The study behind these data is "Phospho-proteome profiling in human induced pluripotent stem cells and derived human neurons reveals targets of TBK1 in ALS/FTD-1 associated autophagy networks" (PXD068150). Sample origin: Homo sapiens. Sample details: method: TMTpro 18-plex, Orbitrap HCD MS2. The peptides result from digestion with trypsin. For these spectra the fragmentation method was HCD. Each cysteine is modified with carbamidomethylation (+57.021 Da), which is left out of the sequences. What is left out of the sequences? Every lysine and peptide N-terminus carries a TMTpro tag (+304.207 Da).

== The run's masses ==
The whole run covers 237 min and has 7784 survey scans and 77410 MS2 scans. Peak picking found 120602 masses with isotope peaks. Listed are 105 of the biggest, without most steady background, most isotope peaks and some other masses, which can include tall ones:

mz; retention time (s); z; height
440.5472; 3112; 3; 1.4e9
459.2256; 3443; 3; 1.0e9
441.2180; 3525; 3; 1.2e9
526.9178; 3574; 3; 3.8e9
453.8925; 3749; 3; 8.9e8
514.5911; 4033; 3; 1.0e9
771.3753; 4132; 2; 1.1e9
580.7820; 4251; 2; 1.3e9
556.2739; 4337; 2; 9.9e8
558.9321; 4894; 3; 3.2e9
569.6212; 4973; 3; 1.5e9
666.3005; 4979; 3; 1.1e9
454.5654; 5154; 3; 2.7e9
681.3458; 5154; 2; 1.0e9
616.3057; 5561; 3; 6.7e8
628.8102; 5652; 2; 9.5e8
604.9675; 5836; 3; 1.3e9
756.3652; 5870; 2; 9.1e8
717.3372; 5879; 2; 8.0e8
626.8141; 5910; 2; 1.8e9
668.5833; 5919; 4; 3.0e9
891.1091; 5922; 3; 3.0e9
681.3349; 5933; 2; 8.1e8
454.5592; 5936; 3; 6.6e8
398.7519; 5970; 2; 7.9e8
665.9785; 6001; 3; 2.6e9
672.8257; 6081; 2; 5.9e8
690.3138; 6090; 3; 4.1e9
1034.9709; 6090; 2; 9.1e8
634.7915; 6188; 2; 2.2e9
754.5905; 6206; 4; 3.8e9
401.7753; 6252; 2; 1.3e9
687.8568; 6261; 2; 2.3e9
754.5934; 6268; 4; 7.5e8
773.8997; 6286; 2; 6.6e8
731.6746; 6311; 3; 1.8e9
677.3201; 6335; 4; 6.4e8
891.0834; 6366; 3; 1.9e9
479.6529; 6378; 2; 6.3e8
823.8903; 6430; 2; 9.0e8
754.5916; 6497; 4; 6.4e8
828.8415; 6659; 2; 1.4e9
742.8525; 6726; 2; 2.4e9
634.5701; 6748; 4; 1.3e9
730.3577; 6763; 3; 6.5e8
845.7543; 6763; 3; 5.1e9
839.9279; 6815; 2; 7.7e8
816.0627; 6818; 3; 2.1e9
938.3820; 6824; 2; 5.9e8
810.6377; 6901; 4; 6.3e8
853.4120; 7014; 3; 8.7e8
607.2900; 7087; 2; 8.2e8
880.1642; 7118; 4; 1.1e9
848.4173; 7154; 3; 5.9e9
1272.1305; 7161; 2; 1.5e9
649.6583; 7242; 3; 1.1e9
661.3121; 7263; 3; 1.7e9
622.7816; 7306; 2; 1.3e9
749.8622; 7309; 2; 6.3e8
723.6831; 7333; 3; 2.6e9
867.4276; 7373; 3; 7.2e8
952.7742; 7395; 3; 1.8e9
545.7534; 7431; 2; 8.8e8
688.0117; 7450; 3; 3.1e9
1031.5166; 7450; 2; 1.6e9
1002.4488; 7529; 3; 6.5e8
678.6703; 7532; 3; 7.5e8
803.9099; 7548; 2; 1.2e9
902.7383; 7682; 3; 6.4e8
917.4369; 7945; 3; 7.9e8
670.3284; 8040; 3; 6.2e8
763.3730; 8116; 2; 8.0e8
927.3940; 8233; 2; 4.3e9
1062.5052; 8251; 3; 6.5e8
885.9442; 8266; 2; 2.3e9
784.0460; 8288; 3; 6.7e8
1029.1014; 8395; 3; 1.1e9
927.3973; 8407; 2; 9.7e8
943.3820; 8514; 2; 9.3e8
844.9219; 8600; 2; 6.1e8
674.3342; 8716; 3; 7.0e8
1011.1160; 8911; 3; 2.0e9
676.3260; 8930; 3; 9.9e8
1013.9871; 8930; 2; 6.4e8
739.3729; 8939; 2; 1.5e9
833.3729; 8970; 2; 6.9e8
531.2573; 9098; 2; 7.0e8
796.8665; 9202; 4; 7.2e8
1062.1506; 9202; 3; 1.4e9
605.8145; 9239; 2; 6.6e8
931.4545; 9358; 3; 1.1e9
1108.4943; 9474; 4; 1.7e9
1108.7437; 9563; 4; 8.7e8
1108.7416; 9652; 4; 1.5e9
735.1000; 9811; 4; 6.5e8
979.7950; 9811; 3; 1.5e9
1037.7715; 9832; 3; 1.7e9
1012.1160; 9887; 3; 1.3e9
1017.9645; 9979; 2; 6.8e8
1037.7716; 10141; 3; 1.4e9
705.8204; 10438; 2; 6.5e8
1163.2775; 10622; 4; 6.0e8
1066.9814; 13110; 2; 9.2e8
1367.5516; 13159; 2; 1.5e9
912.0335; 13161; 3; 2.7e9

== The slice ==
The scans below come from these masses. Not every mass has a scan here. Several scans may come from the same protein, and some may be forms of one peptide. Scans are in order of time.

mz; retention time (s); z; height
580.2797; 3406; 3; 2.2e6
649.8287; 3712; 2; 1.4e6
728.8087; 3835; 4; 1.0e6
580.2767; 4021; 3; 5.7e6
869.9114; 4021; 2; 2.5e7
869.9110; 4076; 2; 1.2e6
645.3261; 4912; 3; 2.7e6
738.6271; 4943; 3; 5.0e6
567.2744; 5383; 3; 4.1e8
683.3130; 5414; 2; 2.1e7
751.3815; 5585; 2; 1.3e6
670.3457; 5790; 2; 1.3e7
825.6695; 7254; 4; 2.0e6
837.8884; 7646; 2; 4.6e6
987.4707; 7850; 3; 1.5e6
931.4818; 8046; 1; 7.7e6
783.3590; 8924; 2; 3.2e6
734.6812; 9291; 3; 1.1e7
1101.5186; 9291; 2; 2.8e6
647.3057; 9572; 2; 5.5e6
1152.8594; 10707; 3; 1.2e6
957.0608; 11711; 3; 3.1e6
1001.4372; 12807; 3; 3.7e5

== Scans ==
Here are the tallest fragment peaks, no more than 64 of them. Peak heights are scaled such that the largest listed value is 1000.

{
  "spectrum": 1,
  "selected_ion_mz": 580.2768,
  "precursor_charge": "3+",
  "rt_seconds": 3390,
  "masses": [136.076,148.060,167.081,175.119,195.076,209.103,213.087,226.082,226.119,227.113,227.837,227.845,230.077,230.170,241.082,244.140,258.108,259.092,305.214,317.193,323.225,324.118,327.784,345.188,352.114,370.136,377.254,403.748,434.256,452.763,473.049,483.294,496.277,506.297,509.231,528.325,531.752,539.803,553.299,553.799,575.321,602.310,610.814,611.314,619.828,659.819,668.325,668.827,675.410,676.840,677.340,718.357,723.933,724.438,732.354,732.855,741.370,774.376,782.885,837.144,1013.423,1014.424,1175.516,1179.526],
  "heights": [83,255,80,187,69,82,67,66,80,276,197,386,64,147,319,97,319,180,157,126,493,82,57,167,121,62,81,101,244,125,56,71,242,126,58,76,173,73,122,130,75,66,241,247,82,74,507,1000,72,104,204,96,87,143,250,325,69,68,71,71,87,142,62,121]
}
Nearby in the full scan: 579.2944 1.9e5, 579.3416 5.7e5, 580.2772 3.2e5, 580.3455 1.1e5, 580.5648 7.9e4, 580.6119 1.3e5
Peak annotations: 148.060 y_1; 258.108 y_2-H2O; 259.092 y_2-NH3; 305.214 whole tag; 452.763 b_6^2; 496.277 b_7^2; 553.299 b_8^2; 553.799 b_8^2+i; 610.814 b_9^2; 611.314 b_9^2+i; 659.819 b_10-NH3^2; 668.325 b_10^2; 732.354 b_11^2; 732.855 b_11^2+i
Proposed sequence: SRTPSASNDDQQE (99%)
From: Small glutamine-rich tetratricopeptide repeat-containing protein alpha (SGTA, O43765)

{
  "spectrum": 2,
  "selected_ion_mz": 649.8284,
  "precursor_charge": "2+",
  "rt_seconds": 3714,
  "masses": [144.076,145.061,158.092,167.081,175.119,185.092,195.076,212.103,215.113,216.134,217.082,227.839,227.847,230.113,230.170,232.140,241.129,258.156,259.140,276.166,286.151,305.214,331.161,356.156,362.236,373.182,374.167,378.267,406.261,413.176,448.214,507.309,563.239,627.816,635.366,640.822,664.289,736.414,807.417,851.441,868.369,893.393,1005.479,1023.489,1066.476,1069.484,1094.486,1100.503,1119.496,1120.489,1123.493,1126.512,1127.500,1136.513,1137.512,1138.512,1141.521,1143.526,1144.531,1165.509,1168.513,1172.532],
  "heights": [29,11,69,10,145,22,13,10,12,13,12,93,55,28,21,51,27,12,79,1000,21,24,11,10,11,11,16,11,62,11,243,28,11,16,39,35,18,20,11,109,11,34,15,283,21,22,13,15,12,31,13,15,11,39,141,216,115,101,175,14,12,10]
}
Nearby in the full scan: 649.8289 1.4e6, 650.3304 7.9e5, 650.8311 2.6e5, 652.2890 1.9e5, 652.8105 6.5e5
Peak annotations: 158.092 y_1-NH3; 175.119 y_1; 212.103 internal TQ-H2O; 217.082 internal TD; 230.113 internal TQ; 258.156 y_2-H2O; 259.140 y_2-NH3; 276.166 y_2; 305.214 whole tag; 331.161 internal TQT; 373.182 y_3-H2O; 374.167 y_3-NH3; 378.267 a_1; 406.261 b_1; 448.214 y_4; 507.309 b_2; 563.239 y_5; 635.366 b_3; 640.822 precursor-H2O^2; 664.289 y_6; 736.414 b_4; 851.441 b_5; 893.393 y_8; 1005.479 b_7-H2O; 1023.489 b_7
Proposed sequence: TTQTDGDTR (99%)
From: NF-X1-type zinc finger protein NFXL1 (NFXL1, Q6ZNB6)

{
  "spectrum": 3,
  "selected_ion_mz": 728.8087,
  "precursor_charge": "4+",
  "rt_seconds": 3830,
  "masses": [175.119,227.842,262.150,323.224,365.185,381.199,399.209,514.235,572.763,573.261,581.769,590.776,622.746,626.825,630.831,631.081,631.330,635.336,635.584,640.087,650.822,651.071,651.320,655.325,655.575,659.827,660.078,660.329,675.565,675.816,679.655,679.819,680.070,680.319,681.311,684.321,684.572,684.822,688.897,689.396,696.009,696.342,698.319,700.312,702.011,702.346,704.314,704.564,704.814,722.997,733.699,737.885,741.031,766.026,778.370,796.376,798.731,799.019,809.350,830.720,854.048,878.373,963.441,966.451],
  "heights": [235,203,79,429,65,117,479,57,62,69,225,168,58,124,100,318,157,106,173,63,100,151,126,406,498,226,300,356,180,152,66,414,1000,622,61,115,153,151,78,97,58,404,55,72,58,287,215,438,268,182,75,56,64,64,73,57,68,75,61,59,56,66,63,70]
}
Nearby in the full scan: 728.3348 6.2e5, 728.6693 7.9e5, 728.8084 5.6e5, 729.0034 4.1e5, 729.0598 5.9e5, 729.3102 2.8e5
Peak annotations: none
Proposed sequence: no reliable match

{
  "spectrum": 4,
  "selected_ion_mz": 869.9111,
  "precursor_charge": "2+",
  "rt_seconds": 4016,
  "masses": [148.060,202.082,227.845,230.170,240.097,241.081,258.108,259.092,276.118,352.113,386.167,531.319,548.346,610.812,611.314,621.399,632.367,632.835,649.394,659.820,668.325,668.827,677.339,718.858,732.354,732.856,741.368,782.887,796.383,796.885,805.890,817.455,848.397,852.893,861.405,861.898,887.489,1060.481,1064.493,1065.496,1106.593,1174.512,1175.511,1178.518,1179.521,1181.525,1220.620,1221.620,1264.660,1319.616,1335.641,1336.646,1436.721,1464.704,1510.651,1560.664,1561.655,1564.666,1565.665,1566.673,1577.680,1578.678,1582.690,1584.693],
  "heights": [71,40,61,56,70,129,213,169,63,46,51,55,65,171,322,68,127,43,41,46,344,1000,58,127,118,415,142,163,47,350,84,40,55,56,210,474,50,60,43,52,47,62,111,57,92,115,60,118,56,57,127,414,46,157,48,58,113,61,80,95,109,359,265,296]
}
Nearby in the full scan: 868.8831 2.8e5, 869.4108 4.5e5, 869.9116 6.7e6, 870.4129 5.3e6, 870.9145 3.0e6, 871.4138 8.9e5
The same neutral mass as scan 1, in a different charge state, but 10 min later. Shared peaks include scan 1's b_9^2, b_10^2, b_11^2 and y_1.
Peak annotations: 148.060 y_1; 258.108 y_2-H2O; 259.092 y_2-NH3; 276.118 y_2; 386.167 y_3-H2O; 531.319 b_2-NH3; 548.346 b_2; 610.812 b_9^2; 621.399 a_3; 632.367 b_3-NH3; 649.394 b_3; 668.325 b_10^2; 732.354 b_11^2; 796.383 b_12^2; 861.405 precursor-NH3^2; 887.489 b_6-NH3; 1220.620 b_9; 1335.641 b_10
Proposed sequence: SRTPSASNDDQQE (99%)
From: Small glutamine-rich tetratricopeptide repeat-containing protein alpha (SGTA, O43765)

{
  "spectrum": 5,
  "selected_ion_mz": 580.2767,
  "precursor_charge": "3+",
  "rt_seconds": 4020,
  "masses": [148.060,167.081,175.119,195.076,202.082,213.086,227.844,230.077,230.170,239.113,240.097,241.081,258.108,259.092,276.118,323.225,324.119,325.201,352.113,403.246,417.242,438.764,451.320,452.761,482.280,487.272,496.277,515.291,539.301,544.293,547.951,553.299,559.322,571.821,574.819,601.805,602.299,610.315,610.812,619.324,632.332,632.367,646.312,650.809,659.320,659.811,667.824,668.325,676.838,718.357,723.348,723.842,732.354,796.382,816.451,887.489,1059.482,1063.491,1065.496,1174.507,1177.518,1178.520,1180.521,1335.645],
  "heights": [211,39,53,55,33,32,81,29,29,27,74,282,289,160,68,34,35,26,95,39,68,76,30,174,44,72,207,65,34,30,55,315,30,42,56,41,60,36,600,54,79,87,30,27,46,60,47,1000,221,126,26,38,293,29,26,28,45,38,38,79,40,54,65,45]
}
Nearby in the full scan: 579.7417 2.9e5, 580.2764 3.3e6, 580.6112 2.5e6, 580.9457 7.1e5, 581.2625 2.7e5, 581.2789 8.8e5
Same precursor as scan 1, but 10 min later. The peaks in common include scan 1's b_6^2, b_7^2, b_8^2, b_9^2, b_10^2, b_11^2 and y_1.
Peak annotations: 148.060 y_1; 202.082 internal SN; 230.077 internal ND; 258.108 y_2-H2O; 259.092 y_2-NH3; 276.118 y_2; 325.201 b_3^2; 417.242 b_5^2; 452.761 b_6^2; 487.272 b_7-H2O^2; 496.277 b_7^2; 544.293 b_8-H2O^2; 553.299 b_8^2; 601.805 b_9-H2O^2; 602.299 b_9-NH3^2; 610.812 b_9^2; 632.367 b_3-NH3; 659.320 b_10-H2O^2; 659.811 b_10-NH3^2; 668.325 b_10^2; 723.348 b_11-H2O^2; 723.842 b_11-NH3^2; 732.354 b_11^2; 796.382 b_12^2; 816.451 b_5-NH3; 887.489 b_6-NH3; 1335.645 b_10
Proposed sequence: SRTPSASNDDQQE (99%)
From: Small glutamine-rich tetratricopeptide repeat-containing protein alpha (SGTA, O43765)

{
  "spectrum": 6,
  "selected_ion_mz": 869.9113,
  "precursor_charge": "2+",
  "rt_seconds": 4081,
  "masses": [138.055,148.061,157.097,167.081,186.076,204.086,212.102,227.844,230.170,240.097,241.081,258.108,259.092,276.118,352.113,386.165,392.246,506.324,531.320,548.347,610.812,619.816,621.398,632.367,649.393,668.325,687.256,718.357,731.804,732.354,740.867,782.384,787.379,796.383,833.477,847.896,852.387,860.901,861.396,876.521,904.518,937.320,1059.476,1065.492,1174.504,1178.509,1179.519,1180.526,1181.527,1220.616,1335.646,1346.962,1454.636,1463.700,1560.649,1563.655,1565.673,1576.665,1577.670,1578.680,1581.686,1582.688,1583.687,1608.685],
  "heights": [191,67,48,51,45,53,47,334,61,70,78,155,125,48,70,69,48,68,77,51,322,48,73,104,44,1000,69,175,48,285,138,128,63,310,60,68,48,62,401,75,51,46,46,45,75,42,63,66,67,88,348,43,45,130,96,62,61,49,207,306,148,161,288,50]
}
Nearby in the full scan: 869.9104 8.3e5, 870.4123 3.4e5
Same neutral mass as scan 5, at another charge. The peaks in common include that scan's b_9^2, b_10, b_10^2, b_11^2, b_12^2, y_1 and y_2.
Peak annotations: 148.061 y_1; 258.108 y_2-H2O; 259.092 y_2-NH3; 276.118 y_2; 386.165 y_3-H2O; 392.246 b_1; 531.320 b_2-NH3; 548.347 b_2; 610.812 b_9^2; 621.398 a_3; 632.367 b_3-NH3; 649.393 b_3; 668.325 b_10^2; 732.354 b_11^2; 787.379 b_12-H2O^2; 796.383 b_12^2; 833.477 b_5; 860.901 precursor-H2O^2; 861.396 precursor-NH3^2; 876.521 a_6; 904.518 b_6; 1220.616 b_9; 1335.646 b_10; 1463.700 b_11
Proposed sequence: SRTPSASNDDQQE (99%)
From: Small glutamine-rich tetratricopeptide repeat-containing protein alpha (SGTA, O43765)

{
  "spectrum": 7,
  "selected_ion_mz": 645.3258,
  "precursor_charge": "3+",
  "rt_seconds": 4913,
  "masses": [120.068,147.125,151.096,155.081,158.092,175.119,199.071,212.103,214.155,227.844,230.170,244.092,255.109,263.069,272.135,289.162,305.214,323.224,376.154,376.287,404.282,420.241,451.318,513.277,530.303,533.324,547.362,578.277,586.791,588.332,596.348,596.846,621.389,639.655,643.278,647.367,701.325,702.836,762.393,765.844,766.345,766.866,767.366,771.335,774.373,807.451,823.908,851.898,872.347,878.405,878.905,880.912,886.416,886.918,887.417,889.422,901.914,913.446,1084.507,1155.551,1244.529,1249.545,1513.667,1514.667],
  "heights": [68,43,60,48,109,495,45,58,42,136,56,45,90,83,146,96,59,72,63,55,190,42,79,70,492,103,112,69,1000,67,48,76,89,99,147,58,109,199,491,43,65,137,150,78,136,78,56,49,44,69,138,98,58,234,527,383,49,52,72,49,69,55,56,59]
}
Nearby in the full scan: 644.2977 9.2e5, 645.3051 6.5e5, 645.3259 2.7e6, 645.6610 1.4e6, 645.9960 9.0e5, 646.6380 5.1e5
Peak annotations: 158.092 y_1-NH3; 175.119 y_1; 244.092 internal DQ; 272.135 y_2-NH3; 289.162 y_2; 305.214 whole tag; 376.287 a_1; 404.282 b_1; 513.277 y_4-NH3; 530.303 y_4; 533.324 b_2; 578.277 y_10-NH3^2; 586.791 y_10^2; 639.655 precursor-NH3^3; 647.367 b_4; 701.325 y_13^2; 702.836 b_11^2; 762.393 b_5; 765.844 y_14^2; 766.345 y_14^2+i; 766.866 b_12^2; 767.366 b_12^2+i; 774.373 y_6; 913.446 y_7-NH3; 1084.507 y_9-NH3; 1155.551 y_10-NH3; 1513.667 y_14-NH3; 1514.667 y_14-NH3+i
Proposed sequence: VEGGDAGNREDQINR (99%)
From: Large ribosomal subunit protein uL30 (RPL7, P18124)

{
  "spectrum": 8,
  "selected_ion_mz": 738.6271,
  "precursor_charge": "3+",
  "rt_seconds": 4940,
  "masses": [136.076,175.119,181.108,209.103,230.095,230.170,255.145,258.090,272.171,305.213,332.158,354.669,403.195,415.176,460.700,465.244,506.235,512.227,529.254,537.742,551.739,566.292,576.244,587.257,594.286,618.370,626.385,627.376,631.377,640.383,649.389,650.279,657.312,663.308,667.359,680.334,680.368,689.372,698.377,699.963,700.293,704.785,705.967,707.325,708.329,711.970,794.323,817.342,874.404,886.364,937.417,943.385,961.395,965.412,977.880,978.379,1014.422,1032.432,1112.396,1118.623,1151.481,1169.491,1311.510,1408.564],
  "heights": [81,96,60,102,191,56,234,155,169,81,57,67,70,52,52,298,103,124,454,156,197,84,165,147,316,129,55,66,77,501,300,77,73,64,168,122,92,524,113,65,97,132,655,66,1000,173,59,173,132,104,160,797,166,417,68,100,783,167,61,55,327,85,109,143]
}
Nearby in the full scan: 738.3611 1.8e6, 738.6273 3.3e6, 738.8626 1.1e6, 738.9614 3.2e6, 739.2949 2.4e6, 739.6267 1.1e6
Peak annotations: 175.119 y_1; 181.108 internal HA-CO; 209.103 internal HA; 230.095 internal PC-CO; 255.145 y_2-NH3; 258.090 internal PC; 272.171 y_2; 305.213 whole tag; 415.176 y_3-NH3; 465.244 b_1; 512.227 y_4-NH3; 529.254 y_4; 551.739 b_6^2; 566.292 a_2; 576.244 y_10-H3PO4^2; 587.257 b_7^2; 594.286 b_2; 650.279 b_9-H3PO4^2; 657.312 y_5; 680.334 a_3; 704.785 y_12-H3PO4^2; 705.967 precursor-H3PO4^3; 708.329 b_3; 794.323 b_11-H3PO4^2; 817.342 y_6; 886.364 y_7-H3PO4; 937.417 a_5; 943.385 y_8-H3PO4; 965.412 b_5; 1014.422 y_9-H3PO4; 1112.396 y_9; 1151.481 y_10-H3PO4; 1311.510 y_11-H3PO4; 1408.564 y_12-H3PO4
Proposed sequence: CENPCHAGS(ph)CQPCPR (99%)
From: NF-X1-type zinc finger protein NFXL1 (NFXL1, Q6ZNB6)

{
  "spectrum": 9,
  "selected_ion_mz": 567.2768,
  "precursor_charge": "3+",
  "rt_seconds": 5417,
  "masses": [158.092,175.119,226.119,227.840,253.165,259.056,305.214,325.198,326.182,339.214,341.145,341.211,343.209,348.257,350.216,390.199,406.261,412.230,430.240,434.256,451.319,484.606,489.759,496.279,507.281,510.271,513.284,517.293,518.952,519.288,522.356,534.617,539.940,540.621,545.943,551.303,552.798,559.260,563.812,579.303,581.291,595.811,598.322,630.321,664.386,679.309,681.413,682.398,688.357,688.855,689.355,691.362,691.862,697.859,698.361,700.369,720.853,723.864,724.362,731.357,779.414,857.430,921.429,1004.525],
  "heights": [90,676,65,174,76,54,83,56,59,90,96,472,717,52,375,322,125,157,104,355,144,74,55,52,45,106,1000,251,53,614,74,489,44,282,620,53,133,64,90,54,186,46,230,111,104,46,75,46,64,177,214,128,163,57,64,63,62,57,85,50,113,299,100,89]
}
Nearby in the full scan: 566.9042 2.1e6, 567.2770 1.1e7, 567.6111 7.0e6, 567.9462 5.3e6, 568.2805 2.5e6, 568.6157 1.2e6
Peak annotations: 158.092 y_1-NH3; 175.119 y_1; 305.214 whole tag; 325.198 y_3-H2O; 326.182 y_3-NH3; 341.145 internal PQD; 341.211 y_6-H3PO4^2; 343.209 y_3; 390.199 y_6^2; 406.261 a_1; 412.230 y_4-H3PO4; 434.256 b_1; 517.293 b_2-CH4SO; 534.617 precursor-H3PO4^3; 545.943 precursor-CH4SO^3; 581.291 b_2; 595.811 b_7^2; 630.321 b_8-H3PO4^2; 679.309 b_8^2; 681.413 y_6-H3PO4; 857.430 b_5-CH4SO; 921.429 b_5
Proposed sequence: EM(ox)PQDLRS(ph)PAR (99%)
From: Small glutamine-rich tetratricopeptide repeat-containing protein alpha (SGTA, O43765)

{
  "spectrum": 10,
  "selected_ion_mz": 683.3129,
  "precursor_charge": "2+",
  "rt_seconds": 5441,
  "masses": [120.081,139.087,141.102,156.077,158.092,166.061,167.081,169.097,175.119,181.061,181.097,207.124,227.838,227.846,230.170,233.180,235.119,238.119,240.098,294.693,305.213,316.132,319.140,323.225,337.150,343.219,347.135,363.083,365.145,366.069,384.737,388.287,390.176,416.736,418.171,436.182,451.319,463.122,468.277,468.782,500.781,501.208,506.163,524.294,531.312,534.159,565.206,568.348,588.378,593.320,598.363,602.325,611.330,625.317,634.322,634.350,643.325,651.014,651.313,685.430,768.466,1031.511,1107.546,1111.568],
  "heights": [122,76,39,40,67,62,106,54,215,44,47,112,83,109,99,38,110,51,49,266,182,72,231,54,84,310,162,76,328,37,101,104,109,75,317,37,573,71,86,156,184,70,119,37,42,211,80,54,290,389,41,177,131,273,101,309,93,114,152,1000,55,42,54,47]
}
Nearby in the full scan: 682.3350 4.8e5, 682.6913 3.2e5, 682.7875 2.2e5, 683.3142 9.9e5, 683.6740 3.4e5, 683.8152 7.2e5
Peak annotations: none
Proposed sequence: not identified

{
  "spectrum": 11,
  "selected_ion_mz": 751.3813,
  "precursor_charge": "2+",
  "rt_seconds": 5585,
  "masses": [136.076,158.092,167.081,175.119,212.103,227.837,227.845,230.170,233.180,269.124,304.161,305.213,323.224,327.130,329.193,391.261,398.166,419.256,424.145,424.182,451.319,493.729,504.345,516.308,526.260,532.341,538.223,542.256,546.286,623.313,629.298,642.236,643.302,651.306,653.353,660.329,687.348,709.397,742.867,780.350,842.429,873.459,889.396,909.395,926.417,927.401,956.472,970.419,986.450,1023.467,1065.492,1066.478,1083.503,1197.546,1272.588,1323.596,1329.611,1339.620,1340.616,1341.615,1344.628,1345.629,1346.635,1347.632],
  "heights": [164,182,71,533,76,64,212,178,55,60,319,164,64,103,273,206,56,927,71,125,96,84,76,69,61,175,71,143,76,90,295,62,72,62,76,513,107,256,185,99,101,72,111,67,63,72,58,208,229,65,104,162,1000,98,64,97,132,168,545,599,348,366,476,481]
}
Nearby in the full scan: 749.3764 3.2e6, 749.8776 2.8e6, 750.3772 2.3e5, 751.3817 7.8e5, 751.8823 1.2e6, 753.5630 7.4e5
Peak annotations: 158.092 y_1-NH3; 175.119 y_1; 212.103 internal PGG; 304.161 y_2; 305.213 whole tag; 327.130 internal PGGD; 391.261 a_1; 419.256 b_1; 424.182 internal PPGGD; 493.729 y_9^2; 516.308 b_2; 538.223 internal PPGGDN; 542.256 y_10^2; 546.286 y_4; 643.302 y_5-NH3; 653.353 b_4-NH3; 660.329 y_5; 709.397 b_5-H2O; 742.867 precursor-NH3^2; 842.429 b_6; 889.396 y_8; 956.472 b_7; 986.450 y_9; 1065.492 y_10-H2O; 1066.478 y_10-NH3; 1083.503 y_10
Proposed sequence: NPPGGDNLEER (99%)
From: Cell cycle control protein 50A (TMEM30A, Q9NV96)

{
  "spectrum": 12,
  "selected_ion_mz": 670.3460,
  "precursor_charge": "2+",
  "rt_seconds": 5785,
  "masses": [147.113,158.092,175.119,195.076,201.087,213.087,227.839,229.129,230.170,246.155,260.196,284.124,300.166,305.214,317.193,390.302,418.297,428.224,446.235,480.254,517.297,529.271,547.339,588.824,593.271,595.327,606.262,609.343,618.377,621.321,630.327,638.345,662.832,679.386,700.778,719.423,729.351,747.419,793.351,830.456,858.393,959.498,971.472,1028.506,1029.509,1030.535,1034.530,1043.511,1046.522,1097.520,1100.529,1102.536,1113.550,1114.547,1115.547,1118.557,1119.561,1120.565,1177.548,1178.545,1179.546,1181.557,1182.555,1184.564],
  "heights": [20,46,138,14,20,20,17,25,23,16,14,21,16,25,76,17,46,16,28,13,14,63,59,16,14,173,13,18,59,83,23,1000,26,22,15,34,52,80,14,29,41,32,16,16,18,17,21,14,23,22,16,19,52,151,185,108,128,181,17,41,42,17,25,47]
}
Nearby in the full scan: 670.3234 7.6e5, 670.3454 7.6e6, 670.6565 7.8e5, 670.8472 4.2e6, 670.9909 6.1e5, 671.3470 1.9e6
Peak annotations: 158.092 y_1-NH3; 175.119 y_1; 229.129 y_2-NH3; 246.155 y_2; 300.166 y_3-NH3; 305.214 whole tag; 317.193 y_3; 390.302 a_1; 418.297 b_1; 428.224 y_4-H2O; 446.235 y_4; 529.271 y_5-CH4SO; 547.339 b_2; 593.271 y_5; 618.377 b_3; 638.345 precursor-CH4SO^2; 719.423 a_4; 729.351 y_7-CH4SO; 747.419 b_4; 793.351 y_7; 830.456 b_5-CH4SO; 858.393 y_8-CH4SO; 959.498 b_6-CH4SO; 1030.535 b_7-CH4SO
Proposed sequence: LEAEM(ox)EAAR (99%)
From: Paraspeckle component 1 (PSPC1, Q8WXF1)

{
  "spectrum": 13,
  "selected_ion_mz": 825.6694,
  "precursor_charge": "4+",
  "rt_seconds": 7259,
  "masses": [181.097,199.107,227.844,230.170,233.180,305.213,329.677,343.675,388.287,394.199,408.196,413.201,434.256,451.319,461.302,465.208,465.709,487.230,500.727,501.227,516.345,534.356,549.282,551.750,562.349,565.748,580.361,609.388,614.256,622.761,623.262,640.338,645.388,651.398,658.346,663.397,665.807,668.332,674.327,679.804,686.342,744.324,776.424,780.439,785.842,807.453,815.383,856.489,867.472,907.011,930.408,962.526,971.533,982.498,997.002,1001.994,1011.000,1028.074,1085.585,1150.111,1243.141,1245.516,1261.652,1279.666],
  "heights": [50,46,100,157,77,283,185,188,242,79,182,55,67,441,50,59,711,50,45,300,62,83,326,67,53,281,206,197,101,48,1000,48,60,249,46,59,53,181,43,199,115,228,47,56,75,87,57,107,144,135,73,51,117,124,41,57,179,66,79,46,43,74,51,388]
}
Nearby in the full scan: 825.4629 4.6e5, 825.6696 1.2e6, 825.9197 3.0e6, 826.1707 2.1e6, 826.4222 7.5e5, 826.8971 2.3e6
Peak annotations: 181.097 internal PT-H2O; 199.107 internal PT; 305.213 whole tag; 343.675 b_3^2; 408.196 b_4^2; 413.201 internal PTVD; 434.256 b_1; 451.319 y_1; 465.709 b_5^2; 501.227 b_6^2; 516.345 internal TK-H2O; 534.356 internal TK; 549.282 b_2; 562.349 y_2-H2O; 565.748 b_7^2; 580.361 y_2; 614.256 b_8-H2O^2; 623.262 b_8^2; 640.338 y_9^2; 645.388 internal ETK-H2O; 651.398 y_3; 658.346 a_3; 663.397 internal ETK; 668.332 b_3-H2O; 679.804 b_9^2; 686.342 b_3; 744.324 b_10^2; 780.439 y_4; 785.842 b_11-H2O^2; 815.383 b_4; 856.489 y_10^2; 867.472 y_5; 907.011 y_11^2; 930.408 b_5; 962.526 y_12-H2O^2; 971.533 y_12^2; 982.498 y_6; 1001.994 b_12-H2O^2; 1011.000 b_12^2; 1028.074 y_13^2; 1085.585 y_14^2; 1150.111 y_15^2; 1243.141 y_17^2; 1245.516 b_8; 1261.652 y_9-H2O; 1279.666 y_9
Proposed sequence: EDHEDAEDLETKPTVDSEAEK (99%)
From: Zinc finger protein 131 (ZNF131, P52739)

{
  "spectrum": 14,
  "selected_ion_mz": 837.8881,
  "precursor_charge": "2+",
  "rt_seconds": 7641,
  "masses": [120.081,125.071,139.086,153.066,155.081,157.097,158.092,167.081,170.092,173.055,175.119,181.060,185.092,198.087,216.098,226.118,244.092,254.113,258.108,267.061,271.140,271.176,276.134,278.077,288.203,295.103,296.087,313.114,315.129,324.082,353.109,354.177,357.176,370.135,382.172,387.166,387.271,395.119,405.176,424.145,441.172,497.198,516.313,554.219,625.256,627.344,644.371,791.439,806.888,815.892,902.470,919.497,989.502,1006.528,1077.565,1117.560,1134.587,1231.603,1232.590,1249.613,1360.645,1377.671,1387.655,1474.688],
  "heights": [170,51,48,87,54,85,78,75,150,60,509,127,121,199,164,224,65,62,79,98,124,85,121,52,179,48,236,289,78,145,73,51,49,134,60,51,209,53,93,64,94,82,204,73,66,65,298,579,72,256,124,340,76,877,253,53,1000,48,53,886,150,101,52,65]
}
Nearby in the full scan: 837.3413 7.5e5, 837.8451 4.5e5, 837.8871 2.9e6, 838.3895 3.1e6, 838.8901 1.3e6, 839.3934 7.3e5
Peak annotations: none
Proposed sequence: no reliable match

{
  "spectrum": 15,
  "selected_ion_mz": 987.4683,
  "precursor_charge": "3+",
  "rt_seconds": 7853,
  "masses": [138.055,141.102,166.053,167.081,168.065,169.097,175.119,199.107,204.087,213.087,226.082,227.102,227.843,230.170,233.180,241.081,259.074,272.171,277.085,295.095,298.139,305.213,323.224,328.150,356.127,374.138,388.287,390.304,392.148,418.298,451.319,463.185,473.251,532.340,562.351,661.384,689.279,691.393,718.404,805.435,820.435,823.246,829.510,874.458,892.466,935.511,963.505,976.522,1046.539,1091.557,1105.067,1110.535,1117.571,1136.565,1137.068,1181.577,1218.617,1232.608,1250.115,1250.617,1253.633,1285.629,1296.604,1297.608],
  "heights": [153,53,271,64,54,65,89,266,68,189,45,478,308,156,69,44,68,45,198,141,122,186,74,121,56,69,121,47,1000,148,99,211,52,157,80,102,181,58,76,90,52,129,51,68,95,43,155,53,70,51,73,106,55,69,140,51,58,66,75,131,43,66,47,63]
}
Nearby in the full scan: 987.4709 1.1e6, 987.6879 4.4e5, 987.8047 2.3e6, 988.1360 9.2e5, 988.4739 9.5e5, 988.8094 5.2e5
Peak annotations: 305.213 whole tag; 390.304 a_1; 418.298 b_1; 532.340 b_2; 661.384 b_3; 718.404 b_4; 805.435 b_5; 874.458 b_6-H2O; 892.466 b_6; 935.511 a_7; 963.505 b_7
Proposed sequence: LNEGSSAMAN(deam)GMEEKEPEAPEM (60%) or LNEGSSAMANGMEEKEPEAPEM as its M+1 isotope (25%)
The 1 Da shift has two readings: isotope or deamidation.
From: Septin-9 (SEPTIN9, Q9UHD8)

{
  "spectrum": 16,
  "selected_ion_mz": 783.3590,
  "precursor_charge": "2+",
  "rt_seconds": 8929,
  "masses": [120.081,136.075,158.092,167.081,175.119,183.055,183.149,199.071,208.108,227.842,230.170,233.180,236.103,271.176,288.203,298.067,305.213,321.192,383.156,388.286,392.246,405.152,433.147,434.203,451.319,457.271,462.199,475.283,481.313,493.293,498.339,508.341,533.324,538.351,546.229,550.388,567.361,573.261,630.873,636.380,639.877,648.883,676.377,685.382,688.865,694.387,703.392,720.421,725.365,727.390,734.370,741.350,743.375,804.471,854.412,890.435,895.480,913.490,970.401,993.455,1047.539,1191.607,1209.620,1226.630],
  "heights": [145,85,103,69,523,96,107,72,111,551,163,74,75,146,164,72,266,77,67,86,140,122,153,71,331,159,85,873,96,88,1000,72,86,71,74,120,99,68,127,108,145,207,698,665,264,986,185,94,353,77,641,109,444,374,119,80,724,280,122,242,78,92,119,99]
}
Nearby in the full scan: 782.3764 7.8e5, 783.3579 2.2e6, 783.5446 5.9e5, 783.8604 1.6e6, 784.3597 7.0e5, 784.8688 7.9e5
Peak annotations: 158.092 y_1-NH3; 175.119 y_1; 271.176 y_2-NH3; 288.203 y_2; 305.213 whole tag; 392.246 b_1; 475.283 b_2-H3PO4; 481.313 y_4-NH3; 498.339 y_4; 567.361 y_5-H3PO4; 573.261 b_2; 727.390 y_6-H3PO4; 734.370 precursor-H3PO4^2; 741.350 b_4; 895.480 y_8-H3PO4; 970.401 b_6-H3PO4; 993.455 y_8
Proposed sequence: ST(ph)PACS(ph)PILR (99%)
From: Protein Aster-B (GRAMD1B, Q3KR37)

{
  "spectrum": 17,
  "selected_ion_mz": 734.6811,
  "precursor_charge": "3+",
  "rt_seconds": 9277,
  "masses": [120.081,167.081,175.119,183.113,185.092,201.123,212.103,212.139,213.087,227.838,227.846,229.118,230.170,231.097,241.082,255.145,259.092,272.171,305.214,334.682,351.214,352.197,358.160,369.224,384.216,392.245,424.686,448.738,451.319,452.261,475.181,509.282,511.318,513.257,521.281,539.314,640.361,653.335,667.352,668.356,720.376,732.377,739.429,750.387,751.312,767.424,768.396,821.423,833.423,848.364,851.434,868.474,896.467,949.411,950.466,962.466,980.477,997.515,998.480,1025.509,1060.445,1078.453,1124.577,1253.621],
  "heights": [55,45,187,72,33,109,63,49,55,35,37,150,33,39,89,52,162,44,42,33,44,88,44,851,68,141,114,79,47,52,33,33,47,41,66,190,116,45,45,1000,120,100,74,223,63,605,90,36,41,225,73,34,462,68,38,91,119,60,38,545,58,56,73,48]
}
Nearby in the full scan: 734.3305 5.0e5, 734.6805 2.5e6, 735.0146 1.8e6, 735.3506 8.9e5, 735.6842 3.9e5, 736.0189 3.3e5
Peak annotations: 120.081 imm(F); 175.119 y_1; 201.123 internal EV-CO; 212.103 internal PN; 213.087 internal ET-H2O; 229.118 internal EV; 231.097 internal ET; 241.082 internal EE-H2O; 255.145 y_2-NH3; 259.092 internal EE; 272.171 y_2; 305.214 whole tag; 351.214 y_3-H2O; 352.197 y_3-NH3; 358.160 internal EVE; 369.224 y_3; 392.245 b_1; 424.686 y_7^2; 452.261 y_4-H3PO4; 511.318 a_2; 539.314 b_2; 640.361 a_3; 653.335 y_6-H3PO4; 668.356 b_3; 739.429 a_4; 750.387 y_7-H3PO4; 751.312 y_6; 767.424 b_4; 848.364 y_7; 851.434 y_8-H3PO4; 868.474 a_5; 896.467 b_5; 949.411 y_8; 980.477 y_9-H3PO4; 997.515 a_6; 1025.509 b_6; 1060.445 y_9-H2O; 1078.453 y_9; 1124.577 b_7; 1253.621 b_8
Proposed sequence: SFEVEEVETPNST(ph)PPR (95%)
From: Septin-9 (SEPTIN9, Q9UHD8)

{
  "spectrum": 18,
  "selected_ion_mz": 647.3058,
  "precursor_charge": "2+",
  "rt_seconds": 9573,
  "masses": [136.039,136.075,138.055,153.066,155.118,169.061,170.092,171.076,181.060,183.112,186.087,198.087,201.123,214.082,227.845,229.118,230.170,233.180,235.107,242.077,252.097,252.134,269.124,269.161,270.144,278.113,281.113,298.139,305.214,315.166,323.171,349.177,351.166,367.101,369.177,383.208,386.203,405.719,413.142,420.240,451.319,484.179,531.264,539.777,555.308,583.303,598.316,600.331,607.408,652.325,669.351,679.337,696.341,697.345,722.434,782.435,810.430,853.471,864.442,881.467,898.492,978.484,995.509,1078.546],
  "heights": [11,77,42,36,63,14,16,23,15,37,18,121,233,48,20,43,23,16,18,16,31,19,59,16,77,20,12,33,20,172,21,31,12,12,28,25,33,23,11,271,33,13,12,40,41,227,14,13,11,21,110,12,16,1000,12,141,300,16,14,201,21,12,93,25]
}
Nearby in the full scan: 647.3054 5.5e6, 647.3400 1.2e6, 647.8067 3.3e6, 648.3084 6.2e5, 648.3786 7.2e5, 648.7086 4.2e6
Peak annotations: 136.075 imm(Y); 186.087 internal AN; 201.123 y_2-H3PO4; 278.113 internal YN; 305.214 whole tag; 315.166 y_3-H3PO4; 367.101 internal ANT(ph); 386.203 y_4-H3PO4; 413.142 y_3; 420.240 b_1; 484.179 y_4; 555.308 a_2; 583.303 b_2; 598.316 precursor-H3PO4^2; 669.351 a_3; 679.337 b_3-H2O; 697.345 b_3; 782.435 a_4; 810.430 b_4; 853.471 a_5; 864.442 b_5-NH3; 881.467 b_5; 978.484 b_6-NH3; 995.509 b_6; 1078.546 b_7-H3PO4
Proposed sequence: DYNIANT(ph)V (99%)
From: E3 ubiquitin-protein ligase RNF13 (RNF13, O43567)

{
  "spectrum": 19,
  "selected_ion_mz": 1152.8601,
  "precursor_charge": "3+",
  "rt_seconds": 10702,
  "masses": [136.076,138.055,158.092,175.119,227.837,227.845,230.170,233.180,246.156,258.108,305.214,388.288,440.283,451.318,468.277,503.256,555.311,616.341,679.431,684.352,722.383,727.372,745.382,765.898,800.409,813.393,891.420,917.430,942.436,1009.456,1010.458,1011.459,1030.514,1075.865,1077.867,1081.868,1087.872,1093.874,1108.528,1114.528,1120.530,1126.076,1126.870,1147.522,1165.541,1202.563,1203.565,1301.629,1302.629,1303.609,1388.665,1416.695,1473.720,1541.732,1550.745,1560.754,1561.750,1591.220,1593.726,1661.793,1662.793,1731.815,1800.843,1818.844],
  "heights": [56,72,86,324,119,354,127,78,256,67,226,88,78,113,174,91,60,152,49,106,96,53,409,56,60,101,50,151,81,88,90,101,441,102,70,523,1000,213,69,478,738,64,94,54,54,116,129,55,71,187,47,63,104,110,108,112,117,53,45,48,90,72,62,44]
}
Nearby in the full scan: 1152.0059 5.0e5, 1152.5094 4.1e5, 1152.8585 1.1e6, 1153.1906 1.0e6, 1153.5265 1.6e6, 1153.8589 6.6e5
Peak annotations: 136.076 imm(Y); 158.092 y_1-NH3; 175.119 y_1; 246.156 y_2; 305.214 whole tag; 440.283 a_1; 468.277 b_1; 503.256 y_4; 555.311 b_2; 616.341 y_5; 684.352 b_3; 722.383 b_7-H3PO4^2; 727.372 y_6-H2O; 745.382 y_6; 765.898 b_8-H3PO4^2; 813.393 b_4; 917.430 y_8; 942.436 b_5; 1011.459 b_6-H3PO4; 1030.514 y_9; 1202.563 y_11; 1203.565 y_11+i; 1303.609 y_12; 1416.695 y_13; 1473.720 y_14; 1541.732 b_7; 1560.754 y_15; 1561.750 y_15+i; 1661.793 y_16; 1662.793 y_16+i
Proposed sequence: YSEEES(ph)KSS(ph)TSGITGDIGDELQEAR (75%) or YSEEES(ph)KS(ph)STSGITGDIGDELQEAR (10%) or YSEEES(ph)KSST(ph)SGITGDIGDELQEAR (5%)
The doubt is over which residue is modified.
From: Chromodomain-helicase-DNA-binding protein 6 (CHD6, Q8TD26)

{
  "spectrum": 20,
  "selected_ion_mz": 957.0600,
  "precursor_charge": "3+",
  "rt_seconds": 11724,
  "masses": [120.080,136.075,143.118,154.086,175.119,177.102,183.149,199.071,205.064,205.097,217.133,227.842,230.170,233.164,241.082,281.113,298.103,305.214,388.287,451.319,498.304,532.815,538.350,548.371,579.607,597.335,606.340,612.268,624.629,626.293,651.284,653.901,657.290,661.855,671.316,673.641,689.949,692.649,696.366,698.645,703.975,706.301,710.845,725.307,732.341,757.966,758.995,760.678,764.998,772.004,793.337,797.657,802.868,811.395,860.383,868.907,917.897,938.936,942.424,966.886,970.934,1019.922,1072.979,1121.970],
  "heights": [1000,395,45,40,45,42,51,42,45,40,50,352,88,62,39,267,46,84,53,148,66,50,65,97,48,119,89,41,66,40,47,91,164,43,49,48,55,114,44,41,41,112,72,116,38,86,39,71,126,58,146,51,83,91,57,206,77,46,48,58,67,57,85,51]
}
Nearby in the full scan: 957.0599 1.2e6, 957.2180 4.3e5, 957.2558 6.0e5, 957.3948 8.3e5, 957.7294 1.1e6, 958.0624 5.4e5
Peak annotations: none
Proposed sequence: unassigned

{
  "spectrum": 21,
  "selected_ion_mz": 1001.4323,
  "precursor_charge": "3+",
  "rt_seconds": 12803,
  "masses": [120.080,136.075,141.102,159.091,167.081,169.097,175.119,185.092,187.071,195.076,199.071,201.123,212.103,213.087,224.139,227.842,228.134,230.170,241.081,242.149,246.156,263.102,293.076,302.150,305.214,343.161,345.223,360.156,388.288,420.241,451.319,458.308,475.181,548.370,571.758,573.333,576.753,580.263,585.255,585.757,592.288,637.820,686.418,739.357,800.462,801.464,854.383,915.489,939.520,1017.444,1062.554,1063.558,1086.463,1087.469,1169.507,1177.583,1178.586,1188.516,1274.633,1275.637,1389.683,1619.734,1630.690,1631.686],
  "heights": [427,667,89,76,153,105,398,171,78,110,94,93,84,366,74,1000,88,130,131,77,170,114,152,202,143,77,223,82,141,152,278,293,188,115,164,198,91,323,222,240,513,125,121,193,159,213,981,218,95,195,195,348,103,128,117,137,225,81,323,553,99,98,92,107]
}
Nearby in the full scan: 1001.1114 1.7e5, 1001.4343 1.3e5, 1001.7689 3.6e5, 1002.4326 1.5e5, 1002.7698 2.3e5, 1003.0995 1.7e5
Peak annotations: 120.080 imm(F); 136.075 imm(Y); 175.119 y_1; 185.092 internal PD-CO; 201.123 internal TV; 212.103 internal NP; 213.087 internal PD; 228.134 internal NL; 246.156 y_2; 263.102 internal DF; 305.214 whole tag; 343.161 internal DNL; 345.223 y_3; 360.156 internal PDF; 420.241 b_1; 458.308 y_4; 475.181 internal PDFD; 573.333 y_5; 592.288 b_3; 637.820 y_11^2; 686.418 y_6; 739.357 b_4; 800.462 y_7; 854.383 b_5; 915.489 y_8; 1017.444 b_6; 1062.554 y_9; 1086.463 b_7-H3PO4; 1087.469 b_7-H3PO4+i; 1177.583 y_10; 1274.633 y_11; 1630.690 b_12-H3PO4; 1631.686 b_12-H3PO4+i
Proposed sequence: DGDFDYS(ph)TVDDNPDFDNLDIVAR (75%) or DGDFDYST(ph)VDDNPDFDNLDIVAR (25%)
The doubt is over which residue is modified.
From: Coiled-coil domain-containing protein 97 (CCDC97, Q96F63)

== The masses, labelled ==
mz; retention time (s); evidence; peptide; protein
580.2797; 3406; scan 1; SRTPSASNDDQQE; SGTA
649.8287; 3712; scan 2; TTQTDGDTR; NFXL1
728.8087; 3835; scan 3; unknown; -
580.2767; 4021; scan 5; SRTPSASNDDQQE; SGTA
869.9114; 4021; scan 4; SRTPSASNDDQQE; SGTA
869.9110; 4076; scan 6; SRTPSASNDDQQE; SGTA
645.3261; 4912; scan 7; VEGGDAGNREDQINR; RPL7
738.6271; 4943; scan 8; CENPCHAGS(ph)CQPCPR; NFXL1
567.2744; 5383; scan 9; EM(ox)PQDLRS(ph)PAR; SGTA
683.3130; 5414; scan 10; unknown; -
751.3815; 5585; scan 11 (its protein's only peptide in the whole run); NPPGGDNLEER; TMEM30A (rests on one peptide)
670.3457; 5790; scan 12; LEAEM(ox)EAAR; PSPC1
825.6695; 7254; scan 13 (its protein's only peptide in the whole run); EDHEDAEDLETKPTVDSEAEK; ZNF131 (rests on one peptide)
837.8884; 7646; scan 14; unknown; -
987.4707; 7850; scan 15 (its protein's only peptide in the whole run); LNEGSSAMAN(deam)GMEEKEPEAPEM (uncertain); SEPTIN9 (rests on one peptide)
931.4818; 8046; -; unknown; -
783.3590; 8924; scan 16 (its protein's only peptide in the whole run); ST(ph)PACS(ph)PILR; GRAMD1B (rests on one peptide)
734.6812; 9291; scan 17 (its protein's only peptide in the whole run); SFEVEEVETPNST(ph)PPR; SEPTIN9 (rests on one peptide)
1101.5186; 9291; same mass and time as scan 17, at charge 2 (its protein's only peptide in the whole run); SFEVEEVETPNST(ph)PPR; SEPTIN9 (rests on one peptide)
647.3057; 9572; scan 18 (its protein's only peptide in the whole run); DYNIANT(ph)V; RNF13 (rests on one peptide)
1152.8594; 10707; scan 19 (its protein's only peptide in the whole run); YSEEES(ph)KSS(ph)TSGITGDIGDELQEAR (site uncertain); CHD6 (rests on one peptide)
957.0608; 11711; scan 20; unknown; -
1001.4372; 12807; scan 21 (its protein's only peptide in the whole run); DGDFDYS(ph)TVDDNPDFDNLDIVAR (site uncertain); CCDC97 (rests on one peptide)

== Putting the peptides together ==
- Scans 1, 4, 5, 6 and 9: 2 peptides of Small glutamine-rich tetratricopeptide repeat-containing protein alpha (SGTA, O43765). These scans cover residues 70-80 and 301-313 of its 313 residues.
- Scans 2 and 8: 2 peptides of NF-X1-type zinc finger protein NFXL1 (NFXL1, Q6ZNB6). These scans cover residues 132-140 and 323-337 of its 911 residues.
- Scans 15 and 17: 2 peptides of Septin-9 (SEPTIN9, Q9UHD8). These scans cover residues 30-45 and 565-586 of its 586 residues.